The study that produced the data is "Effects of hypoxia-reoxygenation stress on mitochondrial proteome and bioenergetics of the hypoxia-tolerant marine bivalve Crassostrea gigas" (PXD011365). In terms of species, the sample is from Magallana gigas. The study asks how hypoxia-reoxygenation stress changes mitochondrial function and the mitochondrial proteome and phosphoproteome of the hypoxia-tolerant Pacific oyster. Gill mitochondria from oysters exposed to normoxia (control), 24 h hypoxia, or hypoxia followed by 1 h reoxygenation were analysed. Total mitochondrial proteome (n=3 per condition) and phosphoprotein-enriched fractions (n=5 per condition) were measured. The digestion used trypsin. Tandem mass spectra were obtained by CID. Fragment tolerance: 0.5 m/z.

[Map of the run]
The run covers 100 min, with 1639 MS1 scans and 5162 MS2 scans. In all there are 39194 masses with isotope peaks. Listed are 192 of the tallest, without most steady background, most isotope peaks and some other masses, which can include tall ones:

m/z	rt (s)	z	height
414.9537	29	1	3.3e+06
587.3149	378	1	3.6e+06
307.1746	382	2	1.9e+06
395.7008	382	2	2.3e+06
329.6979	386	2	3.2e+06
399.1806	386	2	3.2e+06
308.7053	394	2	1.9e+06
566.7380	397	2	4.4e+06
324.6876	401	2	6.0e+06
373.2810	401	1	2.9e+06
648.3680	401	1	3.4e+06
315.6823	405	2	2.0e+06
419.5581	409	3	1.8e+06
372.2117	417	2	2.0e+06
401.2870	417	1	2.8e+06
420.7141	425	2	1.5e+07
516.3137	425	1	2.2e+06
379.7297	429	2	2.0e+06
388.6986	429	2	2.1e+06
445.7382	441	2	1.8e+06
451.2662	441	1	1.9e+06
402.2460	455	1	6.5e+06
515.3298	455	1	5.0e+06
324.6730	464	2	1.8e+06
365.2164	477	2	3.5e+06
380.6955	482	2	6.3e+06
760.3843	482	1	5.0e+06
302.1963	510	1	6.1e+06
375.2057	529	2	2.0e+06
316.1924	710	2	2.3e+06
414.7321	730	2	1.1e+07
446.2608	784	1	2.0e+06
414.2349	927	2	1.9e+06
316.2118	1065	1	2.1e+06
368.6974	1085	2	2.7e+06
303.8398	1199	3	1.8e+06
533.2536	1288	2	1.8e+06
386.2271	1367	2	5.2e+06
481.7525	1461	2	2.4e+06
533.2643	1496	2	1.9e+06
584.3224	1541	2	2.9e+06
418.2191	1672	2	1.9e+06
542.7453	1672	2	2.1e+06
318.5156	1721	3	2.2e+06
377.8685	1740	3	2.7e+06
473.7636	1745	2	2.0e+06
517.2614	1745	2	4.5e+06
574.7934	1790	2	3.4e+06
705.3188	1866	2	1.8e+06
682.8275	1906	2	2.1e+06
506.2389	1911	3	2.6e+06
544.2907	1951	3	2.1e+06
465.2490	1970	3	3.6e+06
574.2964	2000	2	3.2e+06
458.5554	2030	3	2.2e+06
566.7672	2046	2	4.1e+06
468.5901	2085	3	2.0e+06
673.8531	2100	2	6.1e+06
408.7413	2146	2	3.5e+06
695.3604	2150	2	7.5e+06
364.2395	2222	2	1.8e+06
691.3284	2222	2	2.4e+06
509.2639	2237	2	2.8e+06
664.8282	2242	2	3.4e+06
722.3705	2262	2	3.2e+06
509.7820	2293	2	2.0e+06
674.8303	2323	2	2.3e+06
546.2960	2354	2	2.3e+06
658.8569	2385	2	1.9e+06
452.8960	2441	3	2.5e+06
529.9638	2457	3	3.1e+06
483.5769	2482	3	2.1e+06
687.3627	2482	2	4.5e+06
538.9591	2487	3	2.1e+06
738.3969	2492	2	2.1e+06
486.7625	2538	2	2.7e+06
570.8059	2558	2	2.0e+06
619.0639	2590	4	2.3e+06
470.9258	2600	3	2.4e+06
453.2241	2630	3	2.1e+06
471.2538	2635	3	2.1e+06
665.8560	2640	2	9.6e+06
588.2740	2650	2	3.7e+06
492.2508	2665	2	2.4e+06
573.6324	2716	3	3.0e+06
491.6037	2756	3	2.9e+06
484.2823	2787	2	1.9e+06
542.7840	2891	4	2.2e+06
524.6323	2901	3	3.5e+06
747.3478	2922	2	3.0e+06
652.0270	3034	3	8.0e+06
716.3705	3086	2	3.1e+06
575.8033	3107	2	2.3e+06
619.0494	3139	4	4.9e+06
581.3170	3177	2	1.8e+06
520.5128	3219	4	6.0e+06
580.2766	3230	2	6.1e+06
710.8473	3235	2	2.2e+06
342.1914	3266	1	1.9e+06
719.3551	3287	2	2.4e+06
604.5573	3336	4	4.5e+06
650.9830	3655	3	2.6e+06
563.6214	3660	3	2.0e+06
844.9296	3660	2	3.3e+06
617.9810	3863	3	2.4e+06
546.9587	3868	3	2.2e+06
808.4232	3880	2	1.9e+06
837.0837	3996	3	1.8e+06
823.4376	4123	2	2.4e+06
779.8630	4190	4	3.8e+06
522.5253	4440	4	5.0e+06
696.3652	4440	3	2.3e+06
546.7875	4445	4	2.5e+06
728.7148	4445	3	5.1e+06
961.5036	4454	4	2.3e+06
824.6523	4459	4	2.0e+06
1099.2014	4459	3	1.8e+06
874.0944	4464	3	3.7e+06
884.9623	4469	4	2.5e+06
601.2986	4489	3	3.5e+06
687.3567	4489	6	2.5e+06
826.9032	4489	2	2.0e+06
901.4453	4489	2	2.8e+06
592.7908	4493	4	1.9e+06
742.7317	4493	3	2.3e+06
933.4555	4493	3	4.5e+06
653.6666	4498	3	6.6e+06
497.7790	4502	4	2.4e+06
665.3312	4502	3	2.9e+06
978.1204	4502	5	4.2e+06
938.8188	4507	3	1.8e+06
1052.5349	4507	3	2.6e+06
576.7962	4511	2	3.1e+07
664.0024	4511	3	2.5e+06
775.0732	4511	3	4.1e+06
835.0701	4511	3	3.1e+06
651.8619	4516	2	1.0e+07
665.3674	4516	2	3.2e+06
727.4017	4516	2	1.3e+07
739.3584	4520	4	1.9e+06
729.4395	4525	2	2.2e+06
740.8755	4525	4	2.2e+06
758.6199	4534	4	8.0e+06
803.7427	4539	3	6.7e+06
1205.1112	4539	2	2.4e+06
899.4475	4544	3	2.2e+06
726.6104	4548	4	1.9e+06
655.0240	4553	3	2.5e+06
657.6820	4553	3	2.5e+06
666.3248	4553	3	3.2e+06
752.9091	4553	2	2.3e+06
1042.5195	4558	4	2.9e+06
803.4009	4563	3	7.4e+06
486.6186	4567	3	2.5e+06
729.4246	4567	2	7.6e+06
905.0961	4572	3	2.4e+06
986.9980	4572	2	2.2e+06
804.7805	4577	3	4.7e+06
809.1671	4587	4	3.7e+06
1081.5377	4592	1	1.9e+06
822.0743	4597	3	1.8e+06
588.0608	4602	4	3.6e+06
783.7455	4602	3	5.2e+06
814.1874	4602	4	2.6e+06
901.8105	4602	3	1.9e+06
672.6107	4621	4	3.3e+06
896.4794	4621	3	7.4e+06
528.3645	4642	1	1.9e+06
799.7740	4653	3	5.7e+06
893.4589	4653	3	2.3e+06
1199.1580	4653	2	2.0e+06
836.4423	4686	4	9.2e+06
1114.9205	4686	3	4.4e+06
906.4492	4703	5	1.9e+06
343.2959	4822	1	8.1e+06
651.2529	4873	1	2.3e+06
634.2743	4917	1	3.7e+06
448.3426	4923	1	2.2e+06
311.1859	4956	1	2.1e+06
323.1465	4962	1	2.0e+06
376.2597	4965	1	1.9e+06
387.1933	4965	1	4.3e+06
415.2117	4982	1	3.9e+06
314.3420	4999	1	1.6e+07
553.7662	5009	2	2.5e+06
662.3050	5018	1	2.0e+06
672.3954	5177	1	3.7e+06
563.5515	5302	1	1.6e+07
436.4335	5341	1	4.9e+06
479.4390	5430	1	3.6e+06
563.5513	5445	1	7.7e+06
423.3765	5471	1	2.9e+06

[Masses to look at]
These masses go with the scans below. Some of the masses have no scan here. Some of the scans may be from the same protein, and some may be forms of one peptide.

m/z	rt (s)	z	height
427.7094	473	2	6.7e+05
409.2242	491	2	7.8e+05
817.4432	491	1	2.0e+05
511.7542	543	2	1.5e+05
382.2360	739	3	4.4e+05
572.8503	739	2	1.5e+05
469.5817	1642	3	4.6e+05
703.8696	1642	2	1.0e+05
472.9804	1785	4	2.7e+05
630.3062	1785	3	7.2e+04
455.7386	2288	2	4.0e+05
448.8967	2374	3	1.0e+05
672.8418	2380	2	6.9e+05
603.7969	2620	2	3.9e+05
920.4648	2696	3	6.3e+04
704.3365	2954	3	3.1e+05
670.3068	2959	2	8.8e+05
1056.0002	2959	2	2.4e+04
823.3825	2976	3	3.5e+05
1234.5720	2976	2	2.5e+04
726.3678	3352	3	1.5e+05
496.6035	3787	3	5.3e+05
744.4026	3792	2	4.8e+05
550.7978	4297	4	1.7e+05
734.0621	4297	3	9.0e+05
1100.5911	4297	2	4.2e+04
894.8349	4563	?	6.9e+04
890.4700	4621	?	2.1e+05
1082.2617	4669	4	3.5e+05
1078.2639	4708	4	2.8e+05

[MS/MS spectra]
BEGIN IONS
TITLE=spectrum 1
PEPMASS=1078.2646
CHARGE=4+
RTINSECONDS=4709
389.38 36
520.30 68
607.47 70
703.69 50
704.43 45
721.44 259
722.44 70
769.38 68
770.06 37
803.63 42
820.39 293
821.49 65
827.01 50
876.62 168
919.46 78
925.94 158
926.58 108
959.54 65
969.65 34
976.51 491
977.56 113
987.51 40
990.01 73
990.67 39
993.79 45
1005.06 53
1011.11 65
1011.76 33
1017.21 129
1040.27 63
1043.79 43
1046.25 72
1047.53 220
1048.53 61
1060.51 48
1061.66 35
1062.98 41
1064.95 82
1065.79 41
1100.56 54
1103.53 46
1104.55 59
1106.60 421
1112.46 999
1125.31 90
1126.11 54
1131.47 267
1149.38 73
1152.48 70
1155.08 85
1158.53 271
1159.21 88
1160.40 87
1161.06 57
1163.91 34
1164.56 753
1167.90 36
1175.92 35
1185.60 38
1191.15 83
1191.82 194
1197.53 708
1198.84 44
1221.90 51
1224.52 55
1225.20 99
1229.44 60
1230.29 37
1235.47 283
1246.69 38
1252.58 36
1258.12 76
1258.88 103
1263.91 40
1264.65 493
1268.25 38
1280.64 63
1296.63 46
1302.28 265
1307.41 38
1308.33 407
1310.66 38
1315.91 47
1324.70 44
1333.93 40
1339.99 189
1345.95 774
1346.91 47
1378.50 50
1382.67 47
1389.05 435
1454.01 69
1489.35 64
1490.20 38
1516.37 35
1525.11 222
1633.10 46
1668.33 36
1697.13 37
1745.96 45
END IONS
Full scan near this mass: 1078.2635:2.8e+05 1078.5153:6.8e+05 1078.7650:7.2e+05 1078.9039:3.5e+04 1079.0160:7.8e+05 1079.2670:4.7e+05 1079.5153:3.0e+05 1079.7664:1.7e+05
Leading candidate: HTHDNIDTAADNTMDVVQDLLQSLEEAASQAGVVNSMIEK [firm]
From: Talin-1 (A0A8W8NQ89, Magallana gigas)
Identified fragments: b31^3+ (1112.46), b38^3+ (1345.95), b33^3+ (1164.56), b34^3+ (1197.53), b36^3+ (1264.65), y9 (976.51), b25^2+ (1389.05), b37^3+ (1308.33), y7 (820.39), b35^3+ (1235.47), b32^3+ (1131.47), y6 (721.44), b28^2+ (1525.11), y10 (1047.53), b16^2+ (876.62), b17^2+ (925.94), b28^3+ (1017.21), y9 iso1 (977.56), y8 (919.46), y6 iso1 (722.44), y4 (520.30), y7 iso1 (821.49), b27^2+ (1489.35), b22^2+ (1224.52), b33^2+ (1745.96), b24^2+ (1324.70), b23^2+ (1268.25), y3 (389.38)

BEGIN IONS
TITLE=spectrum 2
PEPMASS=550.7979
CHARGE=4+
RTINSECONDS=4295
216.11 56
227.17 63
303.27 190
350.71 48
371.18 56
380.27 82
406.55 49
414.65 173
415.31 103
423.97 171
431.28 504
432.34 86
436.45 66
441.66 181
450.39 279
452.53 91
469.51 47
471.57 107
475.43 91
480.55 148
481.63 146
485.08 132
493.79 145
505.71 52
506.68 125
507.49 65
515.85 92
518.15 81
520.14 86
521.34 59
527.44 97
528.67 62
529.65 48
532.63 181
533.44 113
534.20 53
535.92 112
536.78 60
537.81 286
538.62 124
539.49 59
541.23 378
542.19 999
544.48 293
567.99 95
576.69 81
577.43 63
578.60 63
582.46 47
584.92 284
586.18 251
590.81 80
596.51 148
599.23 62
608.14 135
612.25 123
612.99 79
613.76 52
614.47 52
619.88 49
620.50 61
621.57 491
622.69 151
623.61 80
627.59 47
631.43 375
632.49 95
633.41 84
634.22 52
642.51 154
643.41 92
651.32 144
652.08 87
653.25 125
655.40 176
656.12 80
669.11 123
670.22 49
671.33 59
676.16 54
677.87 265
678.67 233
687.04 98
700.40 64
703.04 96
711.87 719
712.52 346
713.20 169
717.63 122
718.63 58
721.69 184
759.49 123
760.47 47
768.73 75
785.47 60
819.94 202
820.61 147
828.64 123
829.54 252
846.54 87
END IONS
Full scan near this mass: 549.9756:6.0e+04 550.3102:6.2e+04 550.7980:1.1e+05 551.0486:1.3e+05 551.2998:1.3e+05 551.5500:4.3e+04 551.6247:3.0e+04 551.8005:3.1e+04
Leading candidate: SIRDLDQASLAAISQSLQQR [firm]
From: Talin-1 (A0A8W8NQ89, Magallana gigas)
Identified fragments: y3 (431.28), b12^2+ (621.57), y5 (631.43), b14-H2O^2+ (712.52), y4 (544.48), b8^2+ (450.39), y2 (303.27), b14^2+ (721.69), b9^2+ (493.79), y11^2+ (608.14), y6 (759.49), y13^2+ (687.04), y5 iso1 (632.49), y7 (846.54), y3 iso1 (432.34), b6 (700.40), b15^2+ (785.47), b6^2+ (350.71), y6 iso1 (760.47)

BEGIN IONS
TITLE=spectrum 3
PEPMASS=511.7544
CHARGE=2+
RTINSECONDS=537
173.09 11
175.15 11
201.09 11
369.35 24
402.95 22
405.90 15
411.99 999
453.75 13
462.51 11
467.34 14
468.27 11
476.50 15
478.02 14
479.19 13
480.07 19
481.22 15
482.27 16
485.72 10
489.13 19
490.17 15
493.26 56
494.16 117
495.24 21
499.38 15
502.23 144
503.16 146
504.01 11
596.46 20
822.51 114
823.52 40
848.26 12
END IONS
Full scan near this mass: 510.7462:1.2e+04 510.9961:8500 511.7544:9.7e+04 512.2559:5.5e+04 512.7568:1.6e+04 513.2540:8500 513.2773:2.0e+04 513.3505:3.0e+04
Leading candidate: AEPENLGHR [firm]
From: Talin-1 (A0A8W8NQ89, Magallana gigas)
Identified fragments: y7^2+ (411.99), y7 (822.51), y7 iso1 (823.52), y3 (369.35), y7-H2O^2+ (402.95)

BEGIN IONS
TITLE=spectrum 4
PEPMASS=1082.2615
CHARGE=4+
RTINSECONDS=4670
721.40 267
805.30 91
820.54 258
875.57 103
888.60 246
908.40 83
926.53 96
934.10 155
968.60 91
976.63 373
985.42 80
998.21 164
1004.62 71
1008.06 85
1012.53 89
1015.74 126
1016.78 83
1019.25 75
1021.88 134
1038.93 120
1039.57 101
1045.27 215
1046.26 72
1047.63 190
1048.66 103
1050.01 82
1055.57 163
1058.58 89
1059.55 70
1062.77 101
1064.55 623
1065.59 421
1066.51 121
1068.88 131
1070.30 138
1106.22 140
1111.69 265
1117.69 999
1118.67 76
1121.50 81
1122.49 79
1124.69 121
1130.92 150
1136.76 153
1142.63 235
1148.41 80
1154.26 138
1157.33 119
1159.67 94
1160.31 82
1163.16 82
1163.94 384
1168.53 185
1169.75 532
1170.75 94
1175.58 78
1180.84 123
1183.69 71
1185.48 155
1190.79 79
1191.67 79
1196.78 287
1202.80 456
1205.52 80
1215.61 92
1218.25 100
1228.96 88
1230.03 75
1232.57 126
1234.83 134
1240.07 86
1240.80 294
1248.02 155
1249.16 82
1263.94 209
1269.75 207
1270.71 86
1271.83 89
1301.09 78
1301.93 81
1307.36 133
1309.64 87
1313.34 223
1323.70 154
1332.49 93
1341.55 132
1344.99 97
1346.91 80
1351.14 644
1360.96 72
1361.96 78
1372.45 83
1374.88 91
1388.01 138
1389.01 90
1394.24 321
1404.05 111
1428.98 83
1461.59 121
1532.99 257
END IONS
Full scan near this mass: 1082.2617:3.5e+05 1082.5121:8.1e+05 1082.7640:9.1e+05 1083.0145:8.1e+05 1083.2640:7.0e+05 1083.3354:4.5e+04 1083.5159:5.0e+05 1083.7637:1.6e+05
Compared with scan 1, this peptide measures about 15.99 Da heavier. Shared peaks include scan 1's y6, y7, y9 and y10. Moved by the same mass, divided by the ion's charge: scan 1's b22^2+ to 1232.57, b28^2+ to 1532.99, b31^3+ to 1117.69, b33^3+ to 1169.75, b34^3+ to 1202.80.
Leading candidate: HTHDNIDTAADNTM[Oxidation]DVVQDLLQSLEEAASQAGVVNSMIEK [firm]
From: Talin-1 (A0A8W8NQ89, Magallana gigas)
Identified fragments: b31^3+ (1117.69), b38^3+ (1351.14), b33^3+ (1169.75), b34^3+ (1202.80), y9 (976.63), b39^3+ (1394.24), y6 (721.40), y7 (820.54), b28^2+ (1532.99), y10 (1047.63), b21^2+ (1168.53), b18^2+ (998.21), b22^2+ (1232.57), y10 iso1 (1048.66), b10-H2O (1058.58), y11 (1175.58)

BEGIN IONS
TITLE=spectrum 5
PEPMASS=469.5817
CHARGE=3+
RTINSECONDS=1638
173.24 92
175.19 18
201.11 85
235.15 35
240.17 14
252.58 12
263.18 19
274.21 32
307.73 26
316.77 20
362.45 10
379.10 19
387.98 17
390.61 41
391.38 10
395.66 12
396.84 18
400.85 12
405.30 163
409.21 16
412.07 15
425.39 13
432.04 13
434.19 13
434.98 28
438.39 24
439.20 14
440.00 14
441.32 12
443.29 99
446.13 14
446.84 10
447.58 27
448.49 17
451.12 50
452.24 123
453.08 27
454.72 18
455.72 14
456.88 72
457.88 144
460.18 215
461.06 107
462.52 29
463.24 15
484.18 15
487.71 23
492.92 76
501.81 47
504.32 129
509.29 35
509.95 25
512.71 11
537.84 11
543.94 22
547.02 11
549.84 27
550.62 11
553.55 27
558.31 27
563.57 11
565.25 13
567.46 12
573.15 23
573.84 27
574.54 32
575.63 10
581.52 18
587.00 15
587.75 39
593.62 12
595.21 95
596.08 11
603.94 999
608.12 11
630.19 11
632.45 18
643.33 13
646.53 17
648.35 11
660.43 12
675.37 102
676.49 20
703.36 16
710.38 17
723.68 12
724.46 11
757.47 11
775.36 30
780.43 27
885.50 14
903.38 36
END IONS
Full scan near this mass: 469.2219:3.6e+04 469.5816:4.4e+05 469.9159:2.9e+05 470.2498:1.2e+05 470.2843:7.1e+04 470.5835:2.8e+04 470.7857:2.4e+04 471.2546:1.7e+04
Leading candidate: SITKTDEQVMVR [firm]
From: Talin-1 (A0A8W8NQ89, Magallana gigas)
Identified fragments: y10^2+ (603.94), y3 (405.30), y4 (504.32), b8^2+ (452.24), b8-H2O^2+ (443.29), y10-NH3^2+ or y10-H2O^2+ (595.21), a2 (173.24), b2 (201.11), b9^2+ (501.81), b8 (903.38), b7 (775.36), b10-H2O^2+ (558.31), y5^2+ (316.77)

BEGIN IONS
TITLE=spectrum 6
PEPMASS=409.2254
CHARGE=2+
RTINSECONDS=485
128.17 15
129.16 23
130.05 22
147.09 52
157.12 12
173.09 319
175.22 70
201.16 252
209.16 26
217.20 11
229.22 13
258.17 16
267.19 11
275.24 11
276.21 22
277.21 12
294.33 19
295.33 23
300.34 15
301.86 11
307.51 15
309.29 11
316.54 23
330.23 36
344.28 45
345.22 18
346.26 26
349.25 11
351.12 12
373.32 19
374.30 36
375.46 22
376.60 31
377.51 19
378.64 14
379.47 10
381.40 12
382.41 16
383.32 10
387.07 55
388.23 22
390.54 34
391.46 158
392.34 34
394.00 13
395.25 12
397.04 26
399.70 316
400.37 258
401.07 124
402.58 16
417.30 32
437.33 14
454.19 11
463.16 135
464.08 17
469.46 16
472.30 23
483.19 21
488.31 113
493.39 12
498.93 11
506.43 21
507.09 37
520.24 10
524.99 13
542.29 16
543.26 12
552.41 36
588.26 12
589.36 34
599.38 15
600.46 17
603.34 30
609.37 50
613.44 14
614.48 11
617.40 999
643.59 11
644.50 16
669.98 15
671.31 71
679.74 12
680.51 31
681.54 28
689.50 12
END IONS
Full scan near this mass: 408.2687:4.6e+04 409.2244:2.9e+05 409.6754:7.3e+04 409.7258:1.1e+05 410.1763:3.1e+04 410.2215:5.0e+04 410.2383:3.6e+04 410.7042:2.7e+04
Leading candidate: SIEAAAQK [firm]
From: Talin-1 (A0A8W8NQ89, Magallana gigas)
Identified fragments: y6 (617.40), a2 (173.09), precursor-H2O^2+ (400.37), b2 (201.16), y5 (488.31), b7 (671.31), y1 (147.09), b3 (330.23), y4 (417.30), y4^2+ (209.16), y3 (346.26), y1-H2O (129.16), b5 (472.30)

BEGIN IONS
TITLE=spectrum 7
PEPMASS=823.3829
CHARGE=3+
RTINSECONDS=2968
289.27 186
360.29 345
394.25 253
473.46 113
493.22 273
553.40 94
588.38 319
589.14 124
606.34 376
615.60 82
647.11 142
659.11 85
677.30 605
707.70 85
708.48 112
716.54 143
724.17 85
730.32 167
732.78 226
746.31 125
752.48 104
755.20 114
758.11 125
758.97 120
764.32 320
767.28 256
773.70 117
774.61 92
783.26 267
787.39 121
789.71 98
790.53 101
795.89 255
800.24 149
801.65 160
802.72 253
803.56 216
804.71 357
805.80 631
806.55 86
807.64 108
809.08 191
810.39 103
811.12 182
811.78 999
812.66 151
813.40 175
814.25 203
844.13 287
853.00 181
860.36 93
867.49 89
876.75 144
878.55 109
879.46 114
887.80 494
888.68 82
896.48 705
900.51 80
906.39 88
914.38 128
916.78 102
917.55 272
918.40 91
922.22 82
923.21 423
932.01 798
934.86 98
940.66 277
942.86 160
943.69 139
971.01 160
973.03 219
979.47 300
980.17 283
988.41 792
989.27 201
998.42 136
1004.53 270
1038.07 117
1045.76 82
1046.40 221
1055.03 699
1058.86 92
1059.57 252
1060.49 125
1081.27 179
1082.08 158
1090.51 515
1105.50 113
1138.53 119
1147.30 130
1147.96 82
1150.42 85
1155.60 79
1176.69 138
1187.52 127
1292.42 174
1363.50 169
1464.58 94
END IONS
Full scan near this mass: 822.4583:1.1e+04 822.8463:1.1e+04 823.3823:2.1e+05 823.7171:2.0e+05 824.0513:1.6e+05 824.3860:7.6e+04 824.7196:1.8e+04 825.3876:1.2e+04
Leading candidate: DYDVLASNSANAAATSNSQDIANR [firm]
From: Talin-1 (A0A8W8NQ89, Magallana gigas)
Identified fragments: y19^2+ (932.01), y20^2+ (988.41), y18^2+ (896.48), b21^2+ (1055.03), b6 (677.30), b22^2+ (1090.51), b5 (606.34), y3 (360.29), b7 (764.32), y5 (588.38), b4 (493.22), y8 (917.55), y9 (1004.53), y16^2+ (795.89), b3 (394.25), y2 (289.27), y17^2+ (853.00), y6 (716.54), b13^2+ (647.11), y11 (1176.69), b20^2+ (998.42), y21^2+ (1038.07), y10 (1105.50), y4 (473.46), y15^2+ (752.48), y8 iso1 (918.40), y8-NH3 (900.51)

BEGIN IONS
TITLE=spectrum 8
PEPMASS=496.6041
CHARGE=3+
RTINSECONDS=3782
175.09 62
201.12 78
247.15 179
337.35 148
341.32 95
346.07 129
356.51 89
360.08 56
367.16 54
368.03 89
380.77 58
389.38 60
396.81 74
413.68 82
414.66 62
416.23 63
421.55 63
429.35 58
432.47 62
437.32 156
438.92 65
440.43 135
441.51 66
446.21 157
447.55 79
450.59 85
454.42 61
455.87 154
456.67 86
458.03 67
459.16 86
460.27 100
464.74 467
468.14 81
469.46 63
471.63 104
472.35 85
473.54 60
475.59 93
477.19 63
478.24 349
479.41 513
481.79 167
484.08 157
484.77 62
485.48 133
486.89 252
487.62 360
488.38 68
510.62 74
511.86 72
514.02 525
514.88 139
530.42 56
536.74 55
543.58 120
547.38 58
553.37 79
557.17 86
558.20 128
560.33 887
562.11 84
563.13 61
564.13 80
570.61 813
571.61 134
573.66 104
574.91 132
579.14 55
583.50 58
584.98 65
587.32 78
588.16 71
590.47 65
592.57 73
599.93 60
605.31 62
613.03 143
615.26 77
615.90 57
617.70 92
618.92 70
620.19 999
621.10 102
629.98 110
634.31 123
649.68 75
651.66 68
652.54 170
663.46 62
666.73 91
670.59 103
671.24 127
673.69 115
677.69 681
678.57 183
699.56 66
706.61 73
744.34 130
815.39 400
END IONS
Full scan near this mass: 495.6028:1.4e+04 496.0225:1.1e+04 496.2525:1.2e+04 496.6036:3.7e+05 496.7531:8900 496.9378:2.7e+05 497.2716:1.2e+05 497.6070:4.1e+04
Leading candidate: ALESTIEAIGQEVK [good]
From: Talin-1 (A0A8W8NQ89, Magallana gigas)
Identified fragments: y5 (560.33), b9^2+ (464.74), b8 (815.39), y12^2+ (652.54), y8^2+ (437.32), y6^2+ (337.35), b7 or y7 (744.34), b6 (615.26)

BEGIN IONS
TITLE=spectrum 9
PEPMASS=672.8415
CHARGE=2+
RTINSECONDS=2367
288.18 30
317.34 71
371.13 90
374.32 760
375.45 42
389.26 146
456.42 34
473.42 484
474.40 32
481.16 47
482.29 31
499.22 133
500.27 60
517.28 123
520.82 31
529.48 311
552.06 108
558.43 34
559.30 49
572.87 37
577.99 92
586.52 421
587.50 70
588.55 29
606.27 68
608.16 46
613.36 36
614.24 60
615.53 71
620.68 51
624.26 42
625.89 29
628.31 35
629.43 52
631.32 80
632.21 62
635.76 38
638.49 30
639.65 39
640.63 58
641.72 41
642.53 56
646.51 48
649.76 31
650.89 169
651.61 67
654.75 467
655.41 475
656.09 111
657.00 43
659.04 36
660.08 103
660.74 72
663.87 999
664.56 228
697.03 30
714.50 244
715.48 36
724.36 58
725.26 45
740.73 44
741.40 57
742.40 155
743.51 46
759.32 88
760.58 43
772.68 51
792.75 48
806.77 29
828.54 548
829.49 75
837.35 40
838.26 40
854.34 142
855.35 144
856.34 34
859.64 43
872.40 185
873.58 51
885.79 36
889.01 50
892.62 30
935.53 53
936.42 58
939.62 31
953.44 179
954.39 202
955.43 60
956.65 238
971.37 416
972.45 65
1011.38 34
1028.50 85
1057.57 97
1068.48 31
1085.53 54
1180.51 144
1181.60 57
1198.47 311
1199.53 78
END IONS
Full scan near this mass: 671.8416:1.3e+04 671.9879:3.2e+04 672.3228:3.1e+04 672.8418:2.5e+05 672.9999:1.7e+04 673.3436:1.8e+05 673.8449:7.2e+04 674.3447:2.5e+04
Leading candidate: DGDTQNQIVGGLK [firm]
From: Talin-1 (A0A8W8NQ89, Magallana gigas)
Identified fragments: precursor-H2O^2+ (663.87), y4 (374.32), y8 (828.54), y5 (473.42), y6 (586.52), b9 (971.37), y10^2+ (529.48), y7 (714.50), y9 (956.65), b8 (872.40), b9-H2O (953.44), b7-NH3 (742.40), b4 (389.26), b8-NH3 (855.35), b8-H2O (854.34), b5-H2O (499.22), b5 (517.28), y10 or a11 (1057.57), y11-H2O^2+ (577.99), b4-H2O (371.13), b7 (759.32), b10 (1028.50), b6 (631.32), y8 iso1 (829.49), y3 (317.34), y6 iso1 (587.50), b9 iso1 (972.45), b6-NH3 (614.24), b7-H2O (741.40), b11 (1085.53), b8 iso1 (873.58), b7-NH3 iso1 (743.51), y4 iso1 (375.45), b6-H2O (613.36), y7 iso1 (715.48), b8-NH3 iso1 (856.34), y5 iso1 (474.40), b11-NH3 (1068.48), y9-NH3 (939.62), b3 (288.18)

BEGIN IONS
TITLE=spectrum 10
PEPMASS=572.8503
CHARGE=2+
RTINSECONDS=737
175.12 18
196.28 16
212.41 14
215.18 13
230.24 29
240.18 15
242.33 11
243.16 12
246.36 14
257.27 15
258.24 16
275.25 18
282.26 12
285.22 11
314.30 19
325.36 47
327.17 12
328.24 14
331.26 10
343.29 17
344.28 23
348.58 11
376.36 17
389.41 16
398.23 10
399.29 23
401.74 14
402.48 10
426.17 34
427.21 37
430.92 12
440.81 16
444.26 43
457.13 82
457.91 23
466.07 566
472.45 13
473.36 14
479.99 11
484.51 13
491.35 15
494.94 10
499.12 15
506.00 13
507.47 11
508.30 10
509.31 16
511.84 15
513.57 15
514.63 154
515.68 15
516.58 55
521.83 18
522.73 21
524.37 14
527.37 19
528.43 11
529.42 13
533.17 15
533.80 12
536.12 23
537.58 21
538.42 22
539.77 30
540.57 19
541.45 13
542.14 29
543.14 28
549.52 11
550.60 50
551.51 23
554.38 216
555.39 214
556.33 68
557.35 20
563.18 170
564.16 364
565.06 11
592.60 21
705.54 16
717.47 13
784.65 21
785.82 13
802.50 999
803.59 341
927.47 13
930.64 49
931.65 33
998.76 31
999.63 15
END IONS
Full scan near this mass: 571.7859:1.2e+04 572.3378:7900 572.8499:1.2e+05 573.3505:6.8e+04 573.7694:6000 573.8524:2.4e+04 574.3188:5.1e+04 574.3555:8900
Leading candidate: LTKPITTATAK [firm]
From: Talin-1 (A0A8W8NQ89, Magallana gigas)
Identified fragments: y8 (802.50), y9^2+ (466.07), precursor-H2O^2+ (564.16), y8 iso1 (803.59), y9-H2O^2+ (457.13), y10^2+ (516.58), y9 (930.64), b3-H2O (325.36), y9 iso1 (931.65), b10 (998.76), y8-H2O (784.65), b10 iso1 (999.63), y8-H2O iso1 (785.82)

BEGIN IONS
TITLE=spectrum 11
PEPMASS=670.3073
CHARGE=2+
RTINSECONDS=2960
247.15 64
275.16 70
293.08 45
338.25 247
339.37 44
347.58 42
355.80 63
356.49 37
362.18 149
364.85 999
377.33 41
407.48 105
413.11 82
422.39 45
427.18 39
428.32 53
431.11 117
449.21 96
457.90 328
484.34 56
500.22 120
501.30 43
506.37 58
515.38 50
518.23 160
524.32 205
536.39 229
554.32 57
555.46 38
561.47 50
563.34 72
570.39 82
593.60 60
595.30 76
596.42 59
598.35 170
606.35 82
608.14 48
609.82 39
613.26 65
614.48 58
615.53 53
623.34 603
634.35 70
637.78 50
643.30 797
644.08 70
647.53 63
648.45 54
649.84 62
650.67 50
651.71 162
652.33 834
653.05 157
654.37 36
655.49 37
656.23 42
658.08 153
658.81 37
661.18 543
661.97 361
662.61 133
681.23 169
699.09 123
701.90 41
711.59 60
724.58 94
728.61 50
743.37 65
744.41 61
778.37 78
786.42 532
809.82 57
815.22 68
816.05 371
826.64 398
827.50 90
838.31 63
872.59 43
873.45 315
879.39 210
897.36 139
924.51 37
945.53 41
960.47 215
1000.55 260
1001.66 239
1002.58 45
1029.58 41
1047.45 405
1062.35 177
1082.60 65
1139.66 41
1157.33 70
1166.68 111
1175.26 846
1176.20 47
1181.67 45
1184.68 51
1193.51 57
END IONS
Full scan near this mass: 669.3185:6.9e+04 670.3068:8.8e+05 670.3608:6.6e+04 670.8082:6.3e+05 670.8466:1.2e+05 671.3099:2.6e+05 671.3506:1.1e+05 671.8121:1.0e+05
Leading candidate: EYSSSYSEFIK [firm]
From: Talin-1 (A0A8W8NQ89, Magallana gigas)
Identified fragments: y5 (623.34), precursor-H2O^2+ (661.18), y6 (786.42), y9 (1047.45), y7 (873.45), y4 (536.39), y8 (960.47), y9^2+ (524.32), b9-H2O (1062.35), y4-H2O (518.23), b3-H2O (362.18), b4-H2O (449.21), y5-NH3 (606.35), b2-H2O (275.16), b5 (554.32), b2 (293.08), y9-H2O (1029.58)

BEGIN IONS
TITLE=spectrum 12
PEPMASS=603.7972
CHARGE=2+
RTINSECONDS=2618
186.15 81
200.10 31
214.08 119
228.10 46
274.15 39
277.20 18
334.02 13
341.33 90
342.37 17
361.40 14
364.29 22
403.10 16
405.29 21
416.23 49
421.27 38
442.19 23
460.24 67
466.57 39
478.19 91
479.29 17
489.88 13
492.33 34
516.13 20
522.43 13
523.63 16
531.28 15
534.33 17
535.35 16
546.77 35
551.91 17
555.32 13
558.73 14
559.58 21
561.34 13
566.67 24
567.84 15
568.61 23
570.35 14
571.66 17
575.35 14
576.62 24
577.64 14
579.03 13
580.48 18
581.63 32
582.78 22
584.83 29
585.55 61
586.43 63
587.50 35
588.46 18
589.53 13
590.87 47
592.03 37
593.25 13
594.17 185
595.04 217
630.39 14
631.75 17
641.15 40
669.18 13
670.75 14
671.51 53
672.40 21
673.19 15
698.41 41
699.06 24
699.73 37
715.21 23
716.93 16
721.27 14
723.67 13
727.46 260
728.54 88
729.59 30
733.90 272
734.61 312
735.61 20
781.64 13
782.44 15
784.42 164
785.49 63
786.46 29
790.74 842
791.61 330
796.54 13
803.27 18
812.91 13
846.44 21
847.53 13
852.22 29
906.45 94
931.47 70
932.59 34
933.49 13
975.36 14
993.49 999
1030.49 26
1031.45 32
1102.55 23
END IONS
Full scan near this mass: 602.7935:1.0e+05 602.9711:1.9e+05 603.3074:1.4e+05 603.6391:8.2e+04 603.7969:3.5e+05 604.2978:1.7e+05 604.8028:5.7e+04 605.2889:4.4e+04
Leading candidate: NVSDPAMMTLK [firm]
From: Talin-1 (A0A8W8NQ89, Magallana gigas)
Identified fragments: y9 (993.49), precursor-H2O^2+ (595.04), b2 (214.08), y8 (906.45), a2 (186.15), b4 (416.23), y10^2+ (546.77), y4 (492.33), b7 (715.21), b8 (846.44), b8 iso1 (847.53)

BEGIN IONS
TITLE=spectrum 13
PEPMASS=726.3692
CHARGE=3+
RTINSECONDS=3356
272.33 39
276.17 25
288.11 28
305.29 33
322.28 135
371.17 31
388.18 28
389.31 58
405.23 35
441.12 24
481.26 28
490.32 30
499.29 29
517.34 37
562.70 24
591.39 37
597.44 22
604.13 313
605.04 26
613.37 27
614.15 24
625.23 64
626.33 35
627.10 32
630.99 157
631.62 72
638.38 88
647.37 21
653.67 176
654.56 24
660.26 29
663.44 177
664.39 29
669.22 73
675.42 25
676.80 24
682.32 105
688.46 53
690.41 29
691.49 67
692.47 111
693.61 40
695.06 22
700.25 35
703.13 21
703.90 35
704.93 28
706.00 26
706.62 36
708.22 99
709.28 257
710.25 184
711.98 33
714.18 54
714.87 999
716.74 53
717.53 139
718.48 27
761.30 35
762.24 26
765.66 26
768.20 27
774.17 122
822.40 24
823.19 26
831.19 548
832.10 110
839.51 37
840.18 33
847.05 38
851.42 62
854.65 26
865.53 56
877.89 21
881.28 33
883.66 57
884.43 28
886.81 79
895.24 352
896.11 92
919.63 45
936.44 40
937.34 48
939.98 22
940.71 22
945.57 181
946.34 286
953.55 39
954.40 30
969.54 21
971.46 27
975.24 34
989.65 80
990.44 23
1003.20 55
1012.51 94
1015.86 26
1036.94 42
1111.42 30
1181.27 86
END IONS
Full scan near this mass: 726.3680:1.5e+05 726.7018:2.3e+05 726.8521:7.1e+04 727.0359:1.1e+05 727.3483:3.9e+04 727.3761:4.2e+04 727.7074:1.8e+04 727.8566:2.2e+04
Relative to scan 9, the neutral mass is about 832.42 Da heavier. Shared peaks include scan 9's b3 and b9. Moved by the same mass, divided by the ion's charge: scan 9's y10^2+ to 945.57 (y18^2+ here).
Leading candidate: DGDTQNQIVGGLKNVSMVSSK [firm]
From: Talin-1 (A0A8W8NQ89, Magallana gigas)
Identified fragments: y16^2+ (831.19), y17^2+ (895.24), y12^2+ (604.13), y18^2+ (945.57), y13^2+ (653.67), y18^3+ or b6 (630.99), y15^2+ (774.17), y6 (638.38), y8 (851.42), b3 (288.11), b9 (971.46)

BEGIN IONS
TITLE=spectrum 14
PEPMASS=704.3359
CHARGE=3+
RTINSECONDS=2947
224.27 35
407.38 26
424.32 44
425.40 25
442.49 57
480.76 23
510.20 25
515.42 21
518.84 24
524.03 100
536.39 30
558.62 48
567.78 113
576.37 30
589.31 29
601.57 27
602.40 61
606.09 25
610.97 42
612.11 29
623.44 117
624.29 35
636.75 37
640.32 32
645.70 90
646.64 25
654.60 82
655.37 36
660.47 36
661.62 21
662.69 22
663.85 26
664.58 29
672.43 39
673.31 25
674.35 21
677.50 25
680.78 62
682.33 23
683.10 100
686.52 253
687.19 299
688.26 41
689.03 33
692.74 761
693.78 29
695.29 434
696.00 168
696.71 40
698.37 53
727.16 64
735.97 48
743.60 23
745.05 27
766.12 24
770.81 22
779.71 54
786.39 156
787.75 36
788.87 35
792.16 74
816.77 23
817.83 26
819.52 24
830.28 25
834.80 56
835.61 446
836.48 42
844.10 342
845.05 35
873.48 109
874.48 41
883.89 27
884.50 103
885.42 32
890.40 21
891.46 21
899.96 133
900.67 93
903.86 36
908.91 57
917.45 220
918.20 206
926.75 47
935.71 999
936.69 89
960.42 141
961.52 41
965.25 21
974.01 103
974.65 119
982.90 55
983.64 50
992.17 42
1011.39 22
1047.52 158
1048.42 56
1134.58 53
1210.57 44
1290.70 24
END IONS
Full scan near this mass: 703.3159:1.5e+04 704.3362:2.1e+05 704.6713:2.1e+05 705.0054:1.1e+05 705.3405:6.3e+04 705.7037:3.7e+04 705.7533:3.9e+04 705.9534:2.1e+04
Against scan 11, the neutral mass is about 771.39 Da heavier. The peaks in common include that scan's y4, y5, y6, y7, y8 and y9.
Leading candidate: QLAESSREYSSSYSEFIK [firm]
From: Talin-1 (A0A8W8NQ89, Magallana gigas)
Identified fragments: y16^2+ (935.71), y14^2+ (835.61), b15-H2O^2+ (844.10), b16-H2O^2+ (917.45), y9 (1047.52), y6 (786.39), y8 (960.42), y15^2+ (899.96), y5 (623.44), y7 (873.48), b17-H2O^2+ (974.01), b8-NH3 (884.50), b9-H2O^2+ or y9^2+ (524.03), b12-H2O^2+ (654.60), y9 iso1 (1048.42), y10 (1210.57), y7 iso1 (874.48), y8 iso1 (961.52), y5 iso1 (624.29), b8-NH3 iso1 (885.42), b10^2+ (576.37), y4 (536.39), y3 (407.38)

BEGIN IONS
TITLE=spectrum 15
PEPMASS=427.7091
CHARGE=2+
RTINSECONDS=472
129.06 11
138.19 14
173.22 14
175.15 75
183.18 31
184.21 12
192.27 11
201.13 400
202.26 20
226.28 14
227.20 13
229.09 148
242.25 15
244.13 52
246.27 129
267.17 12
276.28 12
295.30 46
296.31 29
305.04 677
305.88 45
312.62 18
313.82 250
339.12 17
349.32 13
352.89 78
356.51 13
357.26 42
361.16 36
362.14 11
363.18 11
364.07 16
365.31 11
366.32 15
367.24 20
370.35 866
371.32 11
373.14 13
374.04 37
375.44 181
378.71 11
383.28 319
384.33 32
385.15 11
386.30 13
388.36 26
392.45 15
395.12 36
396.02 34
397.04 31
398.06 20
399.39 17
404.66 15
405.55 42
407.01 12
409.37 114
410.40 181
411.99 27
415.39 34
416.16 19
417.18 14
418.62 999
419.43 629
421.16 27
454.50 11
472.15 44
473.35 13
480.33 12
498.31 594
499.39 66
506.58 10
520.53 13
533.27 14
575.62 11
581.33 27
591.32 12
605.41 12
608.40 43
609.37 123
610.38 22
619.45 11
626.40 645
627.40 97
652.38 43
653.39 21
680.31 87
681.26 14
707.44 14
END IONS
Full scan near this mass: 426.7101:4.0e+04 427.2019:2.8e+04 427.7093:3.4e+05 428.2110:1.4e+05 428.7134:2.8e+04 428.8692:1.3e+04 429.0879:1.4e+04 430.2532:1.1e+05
Leading candidate: DLQDHAR [firm]
From: Talin-1 (A0A8W8NQ89, Magallana gigas)
Identified fragments: precursor-H2O^2+ (418.62), y6^2+ (370.35), y5 (626.40), y4 (498.31), a2 (201.13), y3 (383.28), y5^2+ (313.82), b2 (229.09), y2 (246.27), b5 (609.37), y5 iso1 (627.40), b6 (680.31), y1 (175.15), y4 iso1 (499.39), b4 (472.15), a6 (652.38), y5-H2O (608.40), b3 (357.26), y3 iso1 (384.33), a5 (581.33), b5 iso1 (610.38), b6 iso1 (681.26), b4 iso1 (473.35)

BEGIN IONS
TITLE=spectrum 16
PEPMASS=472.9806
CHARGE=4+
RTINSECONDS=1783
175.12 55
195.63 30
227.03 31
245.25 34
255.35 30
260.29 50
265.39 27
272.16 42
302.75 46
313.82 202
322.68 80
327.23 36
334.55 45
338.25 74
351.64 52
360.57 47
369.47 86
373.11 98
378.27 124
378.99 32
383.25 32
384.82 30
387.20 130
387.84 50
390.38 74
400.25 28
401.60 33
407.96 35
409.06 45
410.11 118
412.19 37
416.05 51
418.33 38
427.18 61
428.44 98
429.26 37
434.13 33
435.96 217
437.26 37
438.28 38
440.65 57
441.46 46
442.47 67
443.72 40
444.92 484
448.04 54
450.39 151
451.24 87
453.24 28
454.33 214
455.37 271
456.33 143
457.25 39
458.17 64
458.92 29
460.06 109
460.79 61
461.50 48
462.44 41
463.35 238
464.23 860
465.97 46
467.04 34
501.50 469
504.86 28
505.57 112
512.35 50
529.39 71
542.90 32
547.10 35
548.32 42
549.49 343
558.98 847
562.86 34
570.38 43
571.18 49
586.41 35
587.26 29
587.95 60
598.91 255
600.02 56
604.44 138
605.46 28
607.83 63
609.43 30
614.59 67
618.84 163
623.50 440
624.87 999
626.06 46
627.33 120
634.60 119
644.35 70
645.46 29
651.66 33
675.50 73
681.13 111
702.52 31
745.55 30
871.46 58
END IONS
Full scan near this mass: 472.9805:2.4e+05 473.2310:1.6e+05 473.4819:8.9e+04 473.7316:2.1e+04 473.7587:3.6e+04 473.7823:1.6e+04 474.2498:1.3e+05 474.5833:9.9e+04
Leading candidate: QRDEDEDINVAVDSRK [firm]
From: Talin-1 (A0A8W8NQ89, Magallana gigas)
Identified fragments: y10^2+ (558.98), y8^2+ (444.92), y9^2+ or b8^2+ (501.50), y11^2+ (623.50), b9-H2O^2+ (549.49), b10-H2O^2+ (598.91), y8-H2O^2+ or b7-H2O^2+ (435.96), y12^3+ (454.33), y5 (604.44), b6^2+ (387.20), b5-NH3 (627.33), y12^2+ (681.13), y10^3+ or y3-NH3 (373.11), b5^2+ (322.68), y3 (390.38), y6 (675.50), b5 (644.35), b5 iso1 (645.46), y5 iso1 (605.46), b3 (400.25)

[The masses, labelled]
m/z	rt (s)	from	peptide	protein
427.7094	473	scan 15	DLQDHAR	Talin-1 (A0A8W8NQ89)
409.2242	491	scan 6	SIEAAAQK	Talin-1 (A0A8W8NQ89)
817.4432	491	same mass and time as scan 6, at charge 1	SIEAAAQK	Talin-1 (A0A8W8NQ89)
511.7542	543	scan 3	AEPENLGHR	Talin-1 (A0A8W8NQ89)
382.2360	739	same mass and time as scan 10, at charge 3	LTKPITTATAK	Talin-1 (A0A8W8NQ89)
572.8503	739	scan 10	LTKPITTATAK	Talin-1 (A0A8W8NQ89)
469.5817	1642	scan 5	SITKTDEQVMVR	Talin-1 (A0A8W8NQ89)
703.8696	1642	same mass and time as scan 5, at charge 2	SITKTDEQVMVR	Talin-1 (A0A8W8NQ89)
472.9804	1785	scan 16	QRDEDEDINVAVDSRK	Talin-1 (A0A8W8NQ89)
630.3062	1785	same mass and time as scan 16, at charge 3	QRDEDEDINVAVDSRK	Talin-1 (A0A8W8NQ89)
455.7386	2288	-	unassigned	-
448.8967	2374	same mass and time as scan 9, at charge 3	DGDTQNQIVGGLK	Talin-1 (A0A8W8NQ89)
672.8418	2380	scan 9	DGDTQNQIVGGLK	Talin-1 (A0A8W8NQ89)
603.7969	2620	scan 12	NVSDPAMMTLK	Talin-1 (A0A8W8NQ89)
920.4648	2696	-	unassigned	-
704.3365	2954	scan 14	QLAESSREYSSSYSEFIK	Talin-1 (A0A8W8NQ89)
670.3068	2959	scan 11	EYSSSYSEFIK	Talin-1 (A0A8W8NQ89)
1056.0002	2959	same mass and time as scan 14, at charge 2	QLAESSREYSSSYSEFIK	Talin-1 (A0A8W8NQ89)
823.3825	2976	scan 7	DYDVLASNSANAAATSNSQDIANR	Talin-1 (A0A8W8NQ89)
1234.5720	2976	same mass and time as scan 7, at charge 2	DYDVLASNSANAAATSNSQDIANR	Talin-1 (A0A8W8NQ89)
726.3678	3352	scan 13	DGDTQNQIVGGLKNVSMVSSK	Talin-1 (A0A8W8NQ89)
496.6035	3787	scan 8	ALESTIEAIGQEVK	Talin-1 (A0A8W8NQ89)
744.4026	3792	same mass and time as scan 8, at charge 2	ALESTIEAIGQEVK	Talin-1 (A0A8W8NQ89)
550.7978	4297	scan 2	SIRDLDQASLAAISQSLQQR	Talin-1 (A0A8W8NQ89)
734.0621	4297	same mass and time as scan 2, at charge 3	SIRDLDQASLAAISQSLQQR	Talin-1 (A0A8W8NQ89)
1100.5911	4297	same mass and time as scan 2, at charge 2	SIRDLDQASLAAISQSLQQR	Talin-1 (A0A8W8NQ89)
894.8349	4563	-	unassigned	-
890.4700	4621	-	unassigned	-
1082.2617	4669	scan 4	HTHDNIDTAADNTM[Oxidation]DVVQDLLQSLEEAASQAGVVNSMIEK	Talin-1 (A0A8W8NQ89)
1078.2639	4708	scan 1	HTHDNIDTAADNTMDVVQDLLQSLEEAASQAGVVNSMIEK	Talin-1 (A0A8W8NQ89)

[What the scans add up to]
- Scans 1, 2, 3, 4, 5, 6, 7, 8, 9, 10, 11, 12, 13, 14, 15 and 16: 15 peptides of Talin-1 (A0A8W8NQ89, Magallana gigas). These scans cover residues 1252-1269, 1280-1300, 1657-1676, 1708-1716, 1777-1816, 1820-1831, 1878-1901, 1935-1941, 2091-2101, 2131-2144, 2164-2174, 2300-2307 and 2473-2488 of its 2537 residues.